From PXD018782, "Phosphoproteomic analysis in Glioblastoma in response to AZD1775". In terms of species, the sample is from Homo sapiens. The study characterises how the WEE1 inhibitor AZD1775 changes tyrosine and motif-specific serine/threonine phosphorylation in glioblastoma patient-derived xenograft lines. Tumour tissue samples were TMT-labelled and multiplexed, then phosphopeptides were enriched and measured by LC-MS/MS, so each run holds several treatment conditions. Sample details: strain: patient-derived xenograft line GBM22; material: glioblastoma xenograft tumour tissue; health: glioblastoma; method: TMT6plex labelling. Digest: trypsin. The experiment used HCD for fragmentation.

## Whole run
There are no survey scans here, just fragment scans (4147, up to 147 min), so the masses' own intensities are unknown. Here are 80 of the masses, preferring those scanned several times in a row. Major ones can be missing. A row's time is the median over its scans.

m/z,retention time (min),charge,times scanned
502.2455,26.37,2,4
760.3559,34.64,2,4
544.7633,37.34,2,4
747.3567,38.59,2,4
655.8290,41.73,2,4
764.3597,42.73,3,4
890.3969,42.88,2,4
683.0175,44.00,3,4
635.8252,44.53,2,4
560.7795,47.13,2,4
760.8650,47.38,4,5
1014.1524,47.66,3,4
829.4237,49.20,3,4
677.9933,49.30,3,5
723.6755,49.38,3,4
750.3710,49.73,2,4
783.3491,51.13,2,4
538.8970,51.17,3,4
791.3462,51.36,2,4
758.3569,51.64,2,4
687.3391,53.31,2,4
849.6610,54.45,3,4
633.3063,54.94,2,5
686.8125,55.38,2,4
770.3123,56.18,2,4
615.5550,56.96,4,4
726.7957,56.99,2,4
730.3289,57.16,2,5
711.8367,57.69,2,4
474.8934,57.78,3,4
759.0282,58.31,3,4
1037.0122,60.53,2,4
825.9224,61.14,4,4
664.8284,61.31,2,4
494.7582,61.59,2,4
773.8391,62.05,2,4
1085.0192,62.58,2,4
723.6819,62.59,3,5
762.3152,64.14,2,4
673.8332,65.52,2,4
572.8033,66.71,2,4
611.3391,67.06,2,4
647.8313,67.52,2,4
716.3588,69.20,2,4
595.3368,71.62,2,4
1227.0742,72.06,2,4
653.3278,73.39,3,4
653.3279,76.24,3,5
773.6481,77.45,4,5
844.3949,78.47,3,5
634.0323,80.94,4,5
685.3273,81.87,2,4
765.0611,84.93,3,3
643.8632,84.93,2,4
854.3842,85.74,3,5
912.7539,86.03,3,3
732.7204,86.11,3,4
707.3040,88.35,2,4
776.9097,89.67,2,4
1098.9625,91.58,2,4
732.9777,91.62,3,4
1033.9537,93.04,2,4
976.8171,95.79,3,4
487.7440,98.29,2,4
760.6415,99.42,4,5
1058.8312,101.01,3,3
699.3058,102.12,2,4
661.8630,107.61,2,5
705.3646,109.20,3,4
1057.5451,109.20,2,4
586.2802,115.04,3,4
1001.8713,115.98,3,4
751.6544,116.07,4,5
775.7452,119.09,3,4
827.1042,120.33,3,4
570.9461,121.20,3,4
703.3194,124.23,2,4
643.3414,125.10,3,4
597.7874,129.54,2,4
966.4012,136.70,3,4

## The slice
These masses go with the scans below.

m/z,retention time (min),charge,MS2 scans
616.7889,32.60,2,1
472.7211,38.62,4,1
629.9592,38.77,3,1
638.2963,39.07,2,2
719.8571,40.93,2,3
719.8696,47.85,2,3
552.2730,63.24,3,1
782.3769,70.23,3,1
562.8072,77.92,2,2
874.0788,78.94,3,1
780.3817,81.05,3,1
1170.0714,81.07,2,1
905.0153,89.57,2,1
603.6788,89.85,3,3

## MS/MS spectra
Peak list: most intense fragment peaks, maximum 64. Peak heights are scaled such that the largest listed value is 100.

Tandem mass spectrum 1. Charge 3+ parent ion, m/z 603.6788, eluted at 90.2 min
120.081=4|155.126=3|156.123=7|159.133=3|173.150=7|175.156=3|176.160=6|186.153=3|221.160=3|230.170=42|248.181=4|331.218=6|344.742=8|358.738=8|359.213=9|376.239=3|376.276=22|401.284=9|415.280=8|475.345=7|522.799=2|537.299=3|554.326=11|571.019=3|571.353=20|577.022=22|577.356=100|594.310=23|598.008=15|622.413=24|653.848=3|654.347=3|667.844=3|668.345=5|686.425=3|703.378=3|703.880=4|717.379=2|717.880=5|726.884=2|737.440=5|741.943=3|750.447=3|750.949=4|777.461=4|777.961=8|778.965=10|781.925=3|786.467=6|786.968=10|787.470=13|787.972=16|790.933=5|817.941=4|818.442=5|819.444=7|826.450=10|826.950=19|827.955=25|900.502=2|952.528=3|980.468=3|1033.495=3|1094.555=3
Leading candidate: (tmt)-EK(tmt)LY(ph)DFVK(tmt), 0.99
Fragment annotation: {"Imm-F": 120.081, "whole tag": 230.170, "a1": 331.218, "b2^2": 358.738, "b1": 359.213, "y1": 376.276, "b3^2": 415.280, "y2": 475.345, "parent-H3PO4^3": 571.019, "b5^2": 594.310, "parent-NH3^3": 598.008, "y3": 622.413, "b6^2": 667.844, "b6^2 iso1": 668.345, "b7^2": 717.379, "y4": 737.440, "y5": 980.468}

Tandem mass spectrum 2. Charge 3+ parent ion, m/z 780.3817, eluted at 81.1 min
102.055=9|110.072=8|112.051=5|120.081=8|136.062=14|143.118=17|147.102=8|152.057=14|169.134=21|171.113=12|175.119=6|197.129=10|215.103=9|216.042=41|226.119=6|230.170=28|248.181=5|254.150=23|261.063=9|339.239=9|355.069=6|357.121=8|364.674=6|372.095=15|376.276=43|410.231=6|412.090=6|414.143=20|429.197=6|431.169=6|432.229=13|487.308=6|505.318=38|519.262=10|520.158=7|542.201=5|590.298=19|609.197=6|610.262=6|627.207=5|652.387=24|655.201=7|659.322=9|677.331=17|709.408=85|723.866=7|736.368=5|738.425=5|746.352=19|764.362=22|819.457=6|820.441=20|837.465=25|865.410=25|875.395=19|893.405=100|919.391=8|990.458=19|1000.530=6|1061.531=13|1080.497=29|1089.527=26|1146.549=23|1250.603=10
Leading candidate: (tmt)-SDSASSEPVGIY(ph)QGFEK(tmt), 0.99
Fragment annotation: {"Imm-E": 102.055, "Imm-F": 120.081, "int(GI-CO)": 143.118, "int(PV-CO)": 169.134, "int(GI)": 171.113, "int(PV)": 197.129, "Imm-Y(ph)": 216.042, "whole tag": 230.170, "int(PVG)": 254.150, "int(IY(ph))": 357.121, "int(Y(ph)Q)": 372.095, "y1": 376.276, "y5-H2O^2": 410.231, "int(GIY(ph))": 414.143, "b2": 432.229, "y2-H2O": 487.308, "y2": 505.318, "b3": 519.262, "int(GIY(ph)Q)": 542.201, "b4": 590.298, "int(PVGIY(ph))": 610.262, "y3": 652.387, "b5-H2O": 659.322, "b5": 677.331, "y4": 709.408, "y10^2": 723.866, "a6": 736.368, "b6-H2O": 746.352, "b6": 764.362, "y5-H2O": 819.457, "y5-NH3": 820.441, "y5": 837.465, "a7": 865.410, "b7-H2O": 875.395, "b7": 893.405, "b8": 990.458, "a9": 1061.531, "y6": 1080.497, "b9": 1089.527, "b10": 1146.549, "y8": 1250.603}

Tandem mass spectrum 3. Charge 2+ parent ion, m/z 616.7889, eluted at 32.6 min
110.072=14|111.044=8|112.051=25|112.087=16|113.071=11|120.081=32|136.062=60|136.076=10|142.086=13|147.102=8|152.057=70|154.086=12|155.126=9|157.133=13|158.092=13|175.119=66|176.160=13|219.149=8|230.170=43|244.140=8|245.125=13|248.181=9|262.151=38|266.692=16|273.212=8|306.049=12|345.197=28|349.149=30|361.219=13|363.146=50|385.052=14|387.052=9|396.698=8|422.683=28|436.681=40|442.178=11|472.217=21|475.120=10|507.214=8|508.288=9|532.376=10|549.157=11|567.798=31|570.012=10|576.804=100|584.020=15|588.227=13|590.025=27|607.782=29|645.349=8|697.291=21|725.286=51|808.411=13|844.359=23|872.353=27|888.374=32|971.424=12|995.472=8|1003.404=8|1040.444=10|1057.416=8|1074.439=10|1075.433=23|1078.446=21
Leading candidate: (tmt)-DY(ph)HFVSR, 0.99
Fragment annotation: {"Imm-H": 110.072, "Imm-R-NH3": 112.087, "Imm-F": 120.081, "Imm-Y": 136.076, "y1-NH3": 158.092, "y1": 175.119, "whole tag": 230.170, "y2-H2O": 244.140, "y2-NH3": 245.125, "y2": 262.151, "b1": 345.197, "y3": 361.219, "b4^2": 436.681, "y4": 508.288, "parent-H3PO4^2": 567.798, "b2": 588.227, "parent-H2O^2": 607.782, "y5": 645.349, "a3": 697.291, "b3": 725.286, "a4": 844.359, "b4": 872.353, "y6": 888.374, "b5": 971.424, "b6-H2O": 1040.444}

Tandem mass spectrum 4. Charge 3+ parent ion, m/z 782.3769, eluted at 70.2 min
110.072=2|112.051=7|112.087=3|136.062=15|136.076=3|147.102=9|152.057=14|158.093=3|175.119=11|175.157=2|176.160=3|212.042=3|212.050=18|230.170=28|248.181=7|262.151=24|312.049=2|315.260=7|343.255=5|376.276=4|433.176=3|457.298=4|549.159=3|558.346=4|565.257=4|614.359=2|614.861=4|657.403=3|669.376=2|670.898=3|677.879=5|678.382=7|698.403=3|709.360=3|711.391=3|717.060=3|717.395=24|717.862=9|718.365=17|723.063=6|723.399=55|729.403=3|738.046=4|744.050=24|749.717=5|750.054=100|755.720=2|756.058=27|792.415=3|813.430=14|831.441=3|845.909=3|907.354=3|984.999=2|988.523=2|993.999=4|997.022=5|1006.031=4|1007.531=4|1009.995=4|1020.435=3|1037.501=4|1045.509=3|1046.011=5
Leading candidate: (tmt)-INTAS(ph)DGK(tmt)LY(ph)VSSESR, 0.95
Fragment annotation: {"Imm-R-NH3": 112.087, "Imm-Y": 136.076, "y1-NH3": 158.093, "y1": 175.119, "whole tag": 230.170, "y2": 262.151, "a1": 315.260, "b1": 343.255, "b2": 457.298, "b3": 558.346, "y5": 565.257, "b8-H3PO4^2": 614.359, "b9-H3PO4^2": 670.898, "b5-H3PO4": 698.403, "y10^2": 717.862, "parent-H3PO4^3": 749.717, "b10-H3PO4^2": 792.415, "b6-H3PO4": 813.430, "y7": 907.354, "y8": 1020.435}

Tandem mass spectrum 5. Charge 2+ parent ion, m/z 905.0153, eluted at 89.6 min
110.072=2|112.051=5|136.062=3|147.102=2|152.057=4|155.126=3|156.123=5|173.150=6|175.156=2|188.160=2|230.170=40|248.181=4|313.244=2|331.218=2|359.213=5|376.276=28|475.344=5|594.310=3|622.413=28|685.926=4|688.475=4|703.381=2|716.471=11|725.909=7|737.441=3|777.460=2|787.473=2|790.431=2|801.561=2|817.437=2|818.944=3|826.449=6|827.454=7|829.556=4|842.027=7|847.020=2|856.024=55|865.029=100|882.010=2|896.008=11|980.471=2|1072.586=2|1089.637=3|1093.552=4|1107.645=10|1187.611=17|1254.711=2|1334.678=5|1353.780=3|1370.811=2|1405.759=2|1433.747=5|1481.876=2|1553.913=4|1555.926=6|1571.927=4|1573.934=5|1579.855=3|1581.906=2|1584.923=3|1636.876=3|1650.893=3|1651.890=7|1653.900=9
Same neutral mass as scan 1, in a different charge state. Shared peaks include scan 1's b1, b5^2, y1, y2, y3, y4 and y5.
Leading candidate: (tmt)-EK(tmt)LY(ph)DFVK(tmt), 0.99
Fragment annotation: {"whole tag": 230.170, "a1": 331.218, "b1": 359.213, "y1": 376.276, "y2": 475.344, "b5^2": 594.310, "y3": 622.413, "a2": 688.475, "b2": 716.471, "y7^2": 725.909, "y4": 737.441, "a3": 801.561, "b3": 829.556, "parent-H3PO4^2": 856.024, "parent-H2O^2": 896.008, "y5": 980.471, "b4": 1072.586, "y6": 1093.552, "b5": 1187.611, "b6": 1334.678, "a7": 1405.759, "b7": 1433.747}

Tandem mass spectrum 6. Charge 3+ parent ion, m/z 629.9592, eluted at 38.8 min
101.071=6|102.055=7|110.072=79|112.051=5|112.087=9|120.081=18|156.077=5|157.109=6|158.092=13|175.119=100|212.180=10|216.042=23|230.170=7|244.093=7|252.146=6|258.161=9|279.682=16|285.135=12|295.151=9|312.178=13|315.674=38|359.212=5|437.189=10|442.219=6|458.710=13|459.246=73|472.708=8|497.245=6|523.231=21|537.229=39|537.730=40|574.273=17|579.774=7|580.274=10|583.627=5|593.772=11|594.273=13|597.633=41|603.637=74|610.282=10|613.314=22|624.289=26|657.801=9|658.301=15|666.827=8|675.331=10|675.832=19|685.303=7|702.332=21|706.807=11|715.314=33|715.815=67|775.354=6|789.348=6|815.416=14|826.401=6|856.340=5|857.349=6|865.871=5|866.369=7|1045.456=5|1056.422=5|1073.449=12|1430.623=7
Leading candidate: (tmt)-ERDY(ph)AEIQDFHR, 0.99
Fragment annotation: {"Imm-Q": 101.071, "Imm-E": 102.055, "Imm-H": 110.072, "Imm-R-NH3": 112.087, "Imm-F": 120.081, "y1-H2O": 157.109, "y1-NH3": 158.092, "y1": 175.119, "Imm-Y(ph)": 216.042, "whole tag": 230.170, "int(QD)": 244.093, "b2^2": 258.161, "int(FH)": 285.135, "y2-NH3": 295.151, "y2": 312.178, "b3^2": 315.674, "b1": 359.212, "b4^2": 437.189, "y3-NH3": 442.219, "y3": 459.246, "b5^2": 472.708, "b6^2": 537.229, "b6^2 iso1": 537.730, "y4": 574.273, "b7^2": 593.772, "b7^2 iso1": 594.273, "b3-NH3": 613.314, "parent-NH3^3": 624.289, "b8^2": 657.801, "y5-NH3": 685.303, "y5": 702.332, "b9-NH3^2": 706.807, "b9^2": 715.314, "y6": 815.416, "b4-NH3": 856.340, "b4-NH3 iso1": 857.349, "a6": 1045.456, "b6-NH3": 1056.422, "b6": 1073.449}

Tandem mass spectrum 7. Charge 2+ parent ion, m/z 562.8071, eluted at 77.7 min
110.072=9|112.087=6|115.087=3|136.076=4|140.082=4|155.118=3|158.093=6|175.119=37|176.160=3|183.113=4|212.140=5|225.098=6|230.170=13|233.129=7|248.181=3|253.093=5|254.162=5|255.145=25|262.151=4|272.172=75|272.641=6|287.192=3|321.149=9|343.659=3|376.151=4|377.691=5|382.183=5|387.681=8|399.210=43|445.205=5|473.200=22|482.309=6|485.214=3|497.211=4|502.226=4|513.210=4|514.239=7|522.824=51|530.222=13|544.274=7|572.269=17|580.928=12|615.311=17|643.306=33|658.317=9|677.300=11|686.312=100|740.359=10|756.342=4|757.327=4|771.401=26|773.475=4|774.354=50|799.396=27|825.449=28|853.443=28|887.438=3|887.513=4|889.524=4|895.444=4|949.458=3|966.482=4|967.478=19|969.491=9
Leading candidate: (tmt)-GY(ph)LPLPR, 0.99
Fragment annotation: {"Imm-R-NH3": 112.087, "Imm-Y": 136.076, "y1-NH3": 158.093, "y1": 175.119, "whole tag": 230.170, "y2-H2O": 254.162, "y2-NH3": 255.145, "y2": 272.172, "b1": 287.192, "y4": 482.309, "a2": 502.226, "b2": 530.222, "a3": 615.311, "b3": 643.306, "b4": 740.359, "a5": 825.449, "b5": 853.443}

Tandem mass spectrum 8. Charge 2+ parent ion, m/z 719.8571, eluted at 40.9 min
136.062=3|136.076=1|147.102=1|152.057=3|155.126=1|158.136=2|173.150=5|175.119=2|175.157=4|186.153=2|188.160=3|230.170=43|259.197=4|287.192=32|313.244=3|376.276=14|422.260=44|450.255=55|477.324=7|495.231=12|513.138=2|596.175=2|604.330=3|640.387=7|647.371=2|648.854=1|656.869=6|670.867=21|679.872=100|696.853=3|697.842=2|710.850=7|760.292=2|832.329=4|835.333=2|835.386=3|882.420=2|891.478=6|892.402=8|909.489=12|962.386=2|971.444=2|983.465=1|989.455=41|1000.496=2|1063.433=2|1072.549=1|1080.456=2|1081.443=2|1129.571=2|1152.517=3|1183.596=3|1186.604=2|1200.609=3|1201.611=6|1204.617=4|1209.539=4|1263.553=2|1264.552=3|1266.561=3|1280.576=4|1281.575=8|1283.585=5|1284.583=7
Leading candidate: (tmt)-GYPGDY(ph)TK(tmt), 0.99
Fragment annotation: {"Imm-Y": 136.076, "whole tag": 230.170, "a1": 259.197, "b1": 287.192, "y1": 376.276, "a2": 422.260, "b2": 450.255, "y2": 477.324, "y6^2": 495.231, "int(PGDY(ph))": 513.138, "b4": 604.330, "parent-H3PO4^2": 670.867, "parent-H2O^2": 710.850, "y4": 835.386, "y5": 892.402, "b6": 962.386, "y6-H2O": 971.444, "y6": 989.455, "b7": 1063.433, "y7": 1152.517}

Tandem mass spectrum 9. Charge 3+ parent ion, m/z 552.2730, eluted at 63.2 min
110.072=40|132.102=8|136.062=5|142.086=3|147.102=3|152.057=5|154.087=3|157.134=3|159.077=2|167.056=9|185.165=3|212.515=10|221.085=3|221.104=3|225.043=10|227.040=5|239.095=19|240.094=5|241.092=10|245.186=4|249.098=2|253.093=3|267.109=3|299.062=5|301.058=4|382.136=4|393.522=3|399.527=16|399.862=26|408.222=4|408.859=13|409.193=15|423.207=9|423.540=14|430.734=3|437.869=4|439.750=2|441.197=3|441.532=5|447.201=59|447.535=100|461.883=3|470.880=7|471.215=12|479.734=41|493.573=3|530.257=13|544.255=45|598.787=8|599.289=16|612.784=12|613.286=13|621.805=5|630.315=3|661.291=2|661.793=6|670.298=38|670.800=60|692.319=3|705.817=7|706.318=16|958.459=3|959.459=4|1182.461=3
Leading candidate: (tmt)-Y(ph)RTIDEHDAII, 0.98
Fragment annotation: {"Imm-H": 110.072, "y1": 132.102, "y2": 245.186, "int(DEH)": 382.136, "b5^2": 479.734, "b6^2": 544.255, "b7^2": 612.784, "b7^2 iso1": 613.286, "b8-H2O^2": 661.291, "b8^2": 670.298, "b8^2 iso1": 670.800, "b9^2": 705.817, "b5": 958.459, "b5 iso1": 959.459}

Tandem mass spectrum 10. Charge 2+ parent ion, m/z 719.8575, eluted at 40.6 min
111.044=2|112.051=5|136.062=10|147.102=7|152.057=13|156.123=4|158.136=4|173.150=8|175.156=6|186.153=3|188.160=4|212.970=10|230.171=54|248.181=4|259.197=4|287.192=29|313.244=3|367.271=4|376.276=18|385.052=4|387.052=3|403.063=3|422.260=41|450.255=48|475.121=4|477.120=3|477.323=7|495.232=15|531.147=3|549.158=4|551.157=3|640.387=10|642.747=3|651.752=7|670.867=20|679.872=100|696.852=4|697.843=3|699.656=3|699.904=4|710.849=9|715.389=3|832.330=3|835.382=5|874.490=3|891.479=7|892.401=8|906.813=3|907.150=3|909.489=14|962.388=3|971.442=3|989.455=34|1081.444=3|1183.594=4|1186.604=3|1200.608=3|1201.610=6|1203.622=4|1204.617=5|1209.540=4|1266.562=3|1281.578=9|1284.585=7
Same precursor as scan 8 and at about the same time. Shared peaks include that scan's b2, b6, y1, y2, y4, y5, y6 and y6^2.
Leading candidate: (tmt)-GYPGDY(ph)TK(tmt), 0.99
Fragment annotation: {"whole tag": 230.171, "a1": 259.197, "b1": 287.192, "y1": 376.276, "a2": 422.260, "b2": 450.255, "y2": 477.323, "y6^2": 495.232, "parent-H3PO4^2": 670.867, "parent-H2O^2": 710.849, "y4": 835.382, "y5": 892.401, "b6": 962.388, "y6-H2O": 971.442, "y6": 989.455}

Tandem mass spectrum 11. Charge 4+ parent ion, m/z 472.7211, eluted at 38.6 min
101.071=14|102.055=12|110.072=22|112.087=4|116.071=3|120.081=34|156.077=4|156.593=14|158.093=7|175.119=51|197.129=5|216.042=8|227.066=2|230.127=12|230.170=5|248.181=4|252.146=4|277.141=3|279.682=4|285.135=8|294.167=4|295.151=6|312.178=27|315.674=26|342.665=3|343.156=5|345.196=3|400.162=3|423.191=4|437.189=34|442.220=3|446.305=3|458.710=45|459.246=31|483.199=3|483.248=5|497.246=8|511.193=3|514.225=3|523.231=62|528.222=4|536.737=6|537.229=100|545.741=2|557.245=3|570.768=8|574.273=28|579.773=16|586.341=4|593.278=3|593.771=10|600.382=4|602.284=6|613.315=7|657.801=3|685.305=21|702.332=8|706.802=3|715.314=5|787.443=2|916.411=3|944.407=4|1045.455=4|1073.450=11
Same neutral mass as scan 6, at another charge and at about the same time. Recurring here: scan 6's b7^2, b8^2, b9^2, y1, y2, y3, y4 and y5.
Leading candidate: (tmt)-ERDY(ph)AEIQDFHR, 0.99
Fragment annotation: {"Imm-Q": 101.071, "Imm-E": 102.055, "Imm-H": 110.072, "Imm-R-NH3": 112.087, "Imm-F": 120.081, "y2^2": 156.593, "y1-NH3": 158.093, "y1": 175.119, "Imm-Y(ph)": 216.042, "y3^2": 230.127, "whole tag": 230.170, "int(FH)": 285.135, "y2-H2O": 294.167, "y2-NH3": 295.151, "y2": 312.178, "b3^2": 315.674, "y5-H2O^2": 342.665, "y5-NH3^2": 343.156, "int(DFH)": 400.162, "b4^2": 437.189, "y3-NH3": 442.220, "y3": 459.246, "b6-H2O^2": 528.222, "b6^2": 537.229, "y4-NH3": 557.245, "y4": 574.273, "b7^2": 593.771, "b3-NH3": 613.315, "b8^2": 657.801, "y5-NH3": 685.305, "y5": 702.332, "b9-NH3^2": 706.802, "b9^2": 715.314, "a5": 916.411, "b5": 944.407, "a6": 1045.455, "b6": 1073.450}

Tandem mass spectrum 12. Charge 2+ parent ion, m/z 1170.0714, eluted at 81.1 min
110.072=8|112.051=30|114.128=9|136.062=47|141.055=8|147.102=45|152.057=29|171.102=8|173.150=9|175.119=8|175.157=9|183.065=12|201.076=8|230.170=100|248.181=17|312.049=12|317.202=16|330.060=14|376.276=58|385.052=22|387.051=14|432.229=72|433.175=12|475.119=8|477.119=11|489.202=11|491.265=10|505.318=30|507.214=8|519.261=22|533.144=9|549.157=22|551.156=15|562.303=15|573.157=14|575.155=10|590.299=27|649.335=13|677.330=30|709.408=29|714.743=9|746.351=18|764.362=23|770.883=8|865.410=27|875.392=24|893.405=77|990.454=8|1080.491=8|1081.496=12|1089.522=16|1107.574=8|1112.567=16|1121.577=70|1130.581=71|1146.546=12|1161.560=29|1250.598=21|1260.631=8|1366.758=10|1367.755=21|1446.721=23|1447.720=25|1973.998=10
Same neutral mass as scan 2, at another charge and at about the same time. Shared peaks include scan 2's b8, b9, b10, y1, y2, y4, y6 and y8.
Leading candidate: (tmt)-SDSASSEPVGIY(ph)QGFEK(tmt), 0.99
Fragment annotation: {"whole tag": 230.170, "b1": 317.202, "y1": 376.276, "b2": 432.229, "a3": 491.265, "y2": 505.318, "b3": 519.261, "a4": 562.303, "b4": 590.299, "a5": 649.335, "b5": 677.330, "y4": 709.408, "b6-H2O": 746.351, "b6": 764.362, "a7": 865.410, "b7-H2O": 875.392, "b7": 893.405, "b8": 990.454, "y6": 1080.491, "b9": 1089.522, "b10": 1146.546, "parent-NH3^2": 1161.560, "y8": 1250.598, "y10": 1446.721, "y10 iso1": 1447.720}

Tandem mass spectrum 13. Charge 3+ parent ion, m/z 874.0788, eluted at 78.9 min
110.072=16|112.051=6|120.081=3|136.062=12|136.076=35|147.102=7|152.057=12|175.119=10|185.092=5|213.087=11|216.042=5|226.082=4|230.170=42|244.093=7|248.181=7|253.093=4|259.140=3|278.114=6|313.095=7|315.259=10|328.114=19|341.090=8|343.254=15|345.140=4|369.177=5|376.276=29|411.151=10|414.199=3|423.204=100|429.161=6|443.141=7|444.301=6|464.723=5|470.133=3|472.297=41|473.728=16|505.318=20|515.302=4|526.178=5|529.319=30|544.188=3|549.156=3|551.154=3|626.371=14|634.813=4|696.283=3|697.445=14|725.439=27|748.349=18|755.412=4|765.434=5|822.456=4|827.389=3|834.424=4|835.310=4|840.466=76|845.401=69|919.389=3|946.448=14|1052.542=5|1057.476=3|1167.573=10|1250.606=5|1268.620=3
Leading candidate: (tmt)-IEPGVDPDDTYNETPY(ph)EK(tmt), 0.99
Fragment annotation: {"Imm-Y": 136.076, "int(DP-CO)": 185.092, "int(DP)": 213.087, "Imm-Y(ph)": 216.042, "int(NE-H2O)": 226.082, "whole tag": 230.170, "int(NE)": 244.093, "int(YN)": 278.114, "int(PY(ph)-CO)": 313.095, "a1": 315.259, "int(DPD)": 328.114, "int(PY(ph))": 341.090, "b1": 343.254, "int(NET)": 345.140, "int(PGVD)": 369.177, "y1": 376.276, "y4-H2O^2": 414.199, "y4^2": 423.204, "int(PDDT)": 429.161, "int(DPDD)": 443.141, "a2": 444.301, "y5-H2O^2": 464.723, "int(PY(ph)E)": 470.133, "b2": 472.297, "y5^2": 473.728, "y2": 505.318, "b4": 626.371, "a5": 697.445, "b5": 725.439, "y3": 748.349, "b6-H2O": 822.456, "y4-H2O": 827.389, "b6": 840.466, "y4": 845.401, "y5": 946.448, "b8": 1052.542, "y6-H2O": 1057.476, "b9": 1167.573, "b10-H2O": 1250.606, "b10": 1268.620}

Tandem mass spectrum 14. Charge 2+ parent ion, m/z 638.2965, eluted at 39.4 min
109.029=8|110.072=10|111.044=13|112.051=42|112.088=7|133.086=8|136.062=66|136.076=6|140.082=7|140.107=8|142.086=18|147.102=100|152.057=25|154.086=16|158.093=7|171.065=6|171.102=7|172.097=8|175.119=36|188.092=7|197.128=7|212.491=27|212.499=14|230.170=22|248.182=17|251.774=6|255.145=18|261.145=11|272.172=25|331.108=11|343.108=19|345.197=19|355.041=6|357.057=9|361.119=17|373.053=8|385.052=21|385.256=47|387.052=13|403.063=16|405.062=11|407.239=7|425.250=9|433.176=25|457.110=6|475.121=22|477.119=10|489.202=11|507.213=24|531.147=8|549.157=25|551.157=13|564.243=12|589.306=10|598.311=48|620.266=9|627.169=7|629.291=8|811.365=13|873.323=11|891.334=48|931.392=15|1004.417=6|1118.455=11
Leading candidate: (tmt)-DSTY(ph)DLPR, 0.98
Fragment annotation: {"Imm-R-NH3": 112.088, "Imm-Y": 136.076, "y1-NH3": 158.093, "y1": 175.119, "whole tag": 230.170, "y2-NH3": 255.145, "y2": 272.172, "b1": 345.197, "y3": 385.256, "parent-H3PO4^2": 589.306, "parent-H2O^2": 629.291, "b5-H2O": 873.323, "b5": 891.334, "y7": 931.392, "b6": 1004.417}

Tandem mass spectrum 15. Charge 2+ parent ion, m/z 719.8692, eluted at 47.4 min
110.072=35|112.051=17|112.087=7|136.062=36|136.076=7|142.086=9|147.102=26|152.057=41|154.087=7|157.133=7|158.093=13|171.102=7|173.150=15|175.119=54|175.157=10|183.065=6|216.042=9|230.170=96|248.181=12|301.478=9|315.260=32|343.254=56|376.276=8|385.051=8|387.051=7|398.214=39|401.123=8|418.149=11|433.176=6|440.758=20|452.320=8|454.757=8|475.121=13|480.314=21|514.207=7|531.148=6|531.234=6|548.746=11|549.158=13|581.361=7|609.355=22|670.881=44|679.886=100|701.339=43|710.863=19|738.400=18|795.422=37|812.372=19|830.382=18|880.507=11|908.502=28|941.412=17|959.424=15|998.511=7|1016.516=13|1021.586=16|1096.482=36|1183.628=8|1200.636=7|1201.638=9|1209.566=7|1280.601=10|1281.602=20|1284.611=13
Leading candidate: (tmt)-LHEEGIIY(ph)R, 0.99
Fragment annotation: {"Imm-H": 110.072, "Imm-R-NH3": 112.087, "Imm-Y": 136.076, "y1-NH3": 158.093, "y1": 175.119, "Imm-Y(ph)": 216.042, "whole tag": 230.170, "a1": 315.260, "b1": 343.254, "b5^2": 398.214, "y2-NH3": 401.123, "y2": 418.149, "a2": 452.320, "b6^2": 454.757, "b2": 480.314, "y3-NH3": 514.207, "y3": 531.234, "y8^2": 548.746, "a3": 581.361, "b3": 609.355, "parent-H3PO4^2": 670.881, "y5": 701.339, "parent-H2O^2": 710.863, "b4": 738.400, "b5": 795.422, "y6-H2O": 812.372, "y6": 830.382, "a6": 880.507, "b6": 908.502, "y7-H2O": 941.412, "y7": 959.424, "b7": 1021.586, "y8": 1096.482}

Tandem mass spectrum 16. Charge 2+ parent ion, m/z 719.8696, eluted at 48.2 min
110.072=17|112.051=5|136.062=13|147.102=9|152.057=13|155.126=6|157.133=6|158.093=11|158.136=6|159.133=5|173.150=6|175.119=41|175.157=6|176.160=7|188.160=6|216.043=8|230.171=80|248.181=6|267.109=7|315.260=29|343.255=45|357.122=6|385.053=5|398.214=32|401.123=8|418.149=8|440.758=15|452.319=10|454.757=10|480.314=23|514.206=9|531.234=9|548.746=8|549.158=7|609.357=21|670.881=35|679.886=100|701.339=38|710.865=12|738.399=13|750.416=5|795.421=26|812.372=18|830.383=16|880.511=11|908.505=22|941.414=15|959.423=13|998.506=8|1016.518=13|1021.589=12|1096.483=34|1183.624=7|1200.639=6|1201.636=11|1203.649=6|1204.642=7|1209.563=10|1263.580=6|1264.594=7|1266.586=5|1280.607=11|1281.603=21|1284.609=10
The same precursor as scan 15. Recurring here: scan 15's y1, y2, y3, y5, y6, y7, y8 and y8^2.
Leading candidate: (tmt)-LHEEGIIY(ph)R, 0.99
Fragment annotation: {"Imm-H": 110.072, "y1-NH3": 158.093, "y1": 175.119, "Imm-Y(ph)": 216.043, "whole tag": 230.171, "int(HE)": 267.109, "a1": 315.260, "b1": 343.255, "int(IY(ph))": 357.122, "b5^2": 398.214, "y2-NH3": 401.123, "y2": 418.149, "a2": 452.319, "b6^2": 454.757, "b2": 480.314, "y3-NH3": 514.206, "y3": 531.234, "y8^2": 548.746, "b3": 609.357, "parent-H3PO4^2": 670.881, "y5": 701.339, "parent-H2O^2": 710.865, "b4": 738.399, "b5": 795.421, "y6-H2O": 812.372, "y6": 830.383, "a6": 880.511, "b6": 908.505, "y7-H2O": 941.414, "y7": 959.423, "b7": 1021.589, "y8": 1096.483}

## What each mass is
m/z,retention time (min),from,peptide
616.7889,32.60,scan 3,(tmt)-DY(ph)HFVSR
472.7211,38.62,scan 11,(tmt)-ERDY(ph)AEIQDFHR
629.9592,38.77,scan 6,(tmt)-ERDY(ph)AEIQDFHR
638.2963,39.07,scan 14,(tmt)-DSTY(ph)DLPR
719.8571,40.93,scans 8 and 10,(tmt)-GYPGDY(ph)TK(tmt)
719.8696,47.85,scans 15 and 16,(tmt)-LHEEGIIY(ph)R
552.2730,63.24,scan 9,(tmt)-Y(ph)RTIDEHDAII
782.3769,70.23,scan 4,(tmt)-INTAS(ph)DGK(tmt)LY(ph)VSSESR
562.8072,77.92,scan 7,(tmt)-GY(ph)LPLPR
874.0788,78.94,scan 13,(tmt)-IEPGVDPDDTYNETPY(ph)EK(tmt)
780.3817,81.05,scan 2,(tmt)-SDSASSEPVGIY(ph)QGFEK(tmt)
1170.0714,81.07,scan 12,(tmt)-SDSASSEPVGIY(ph)QGFEK(tmt)
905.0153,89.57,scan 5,(tmt)-EK(tmt)LY(ph)DFVK(tmt)
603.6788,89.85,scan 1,(tmt)-EK(tmt)LY(ph)DFVK(tmt)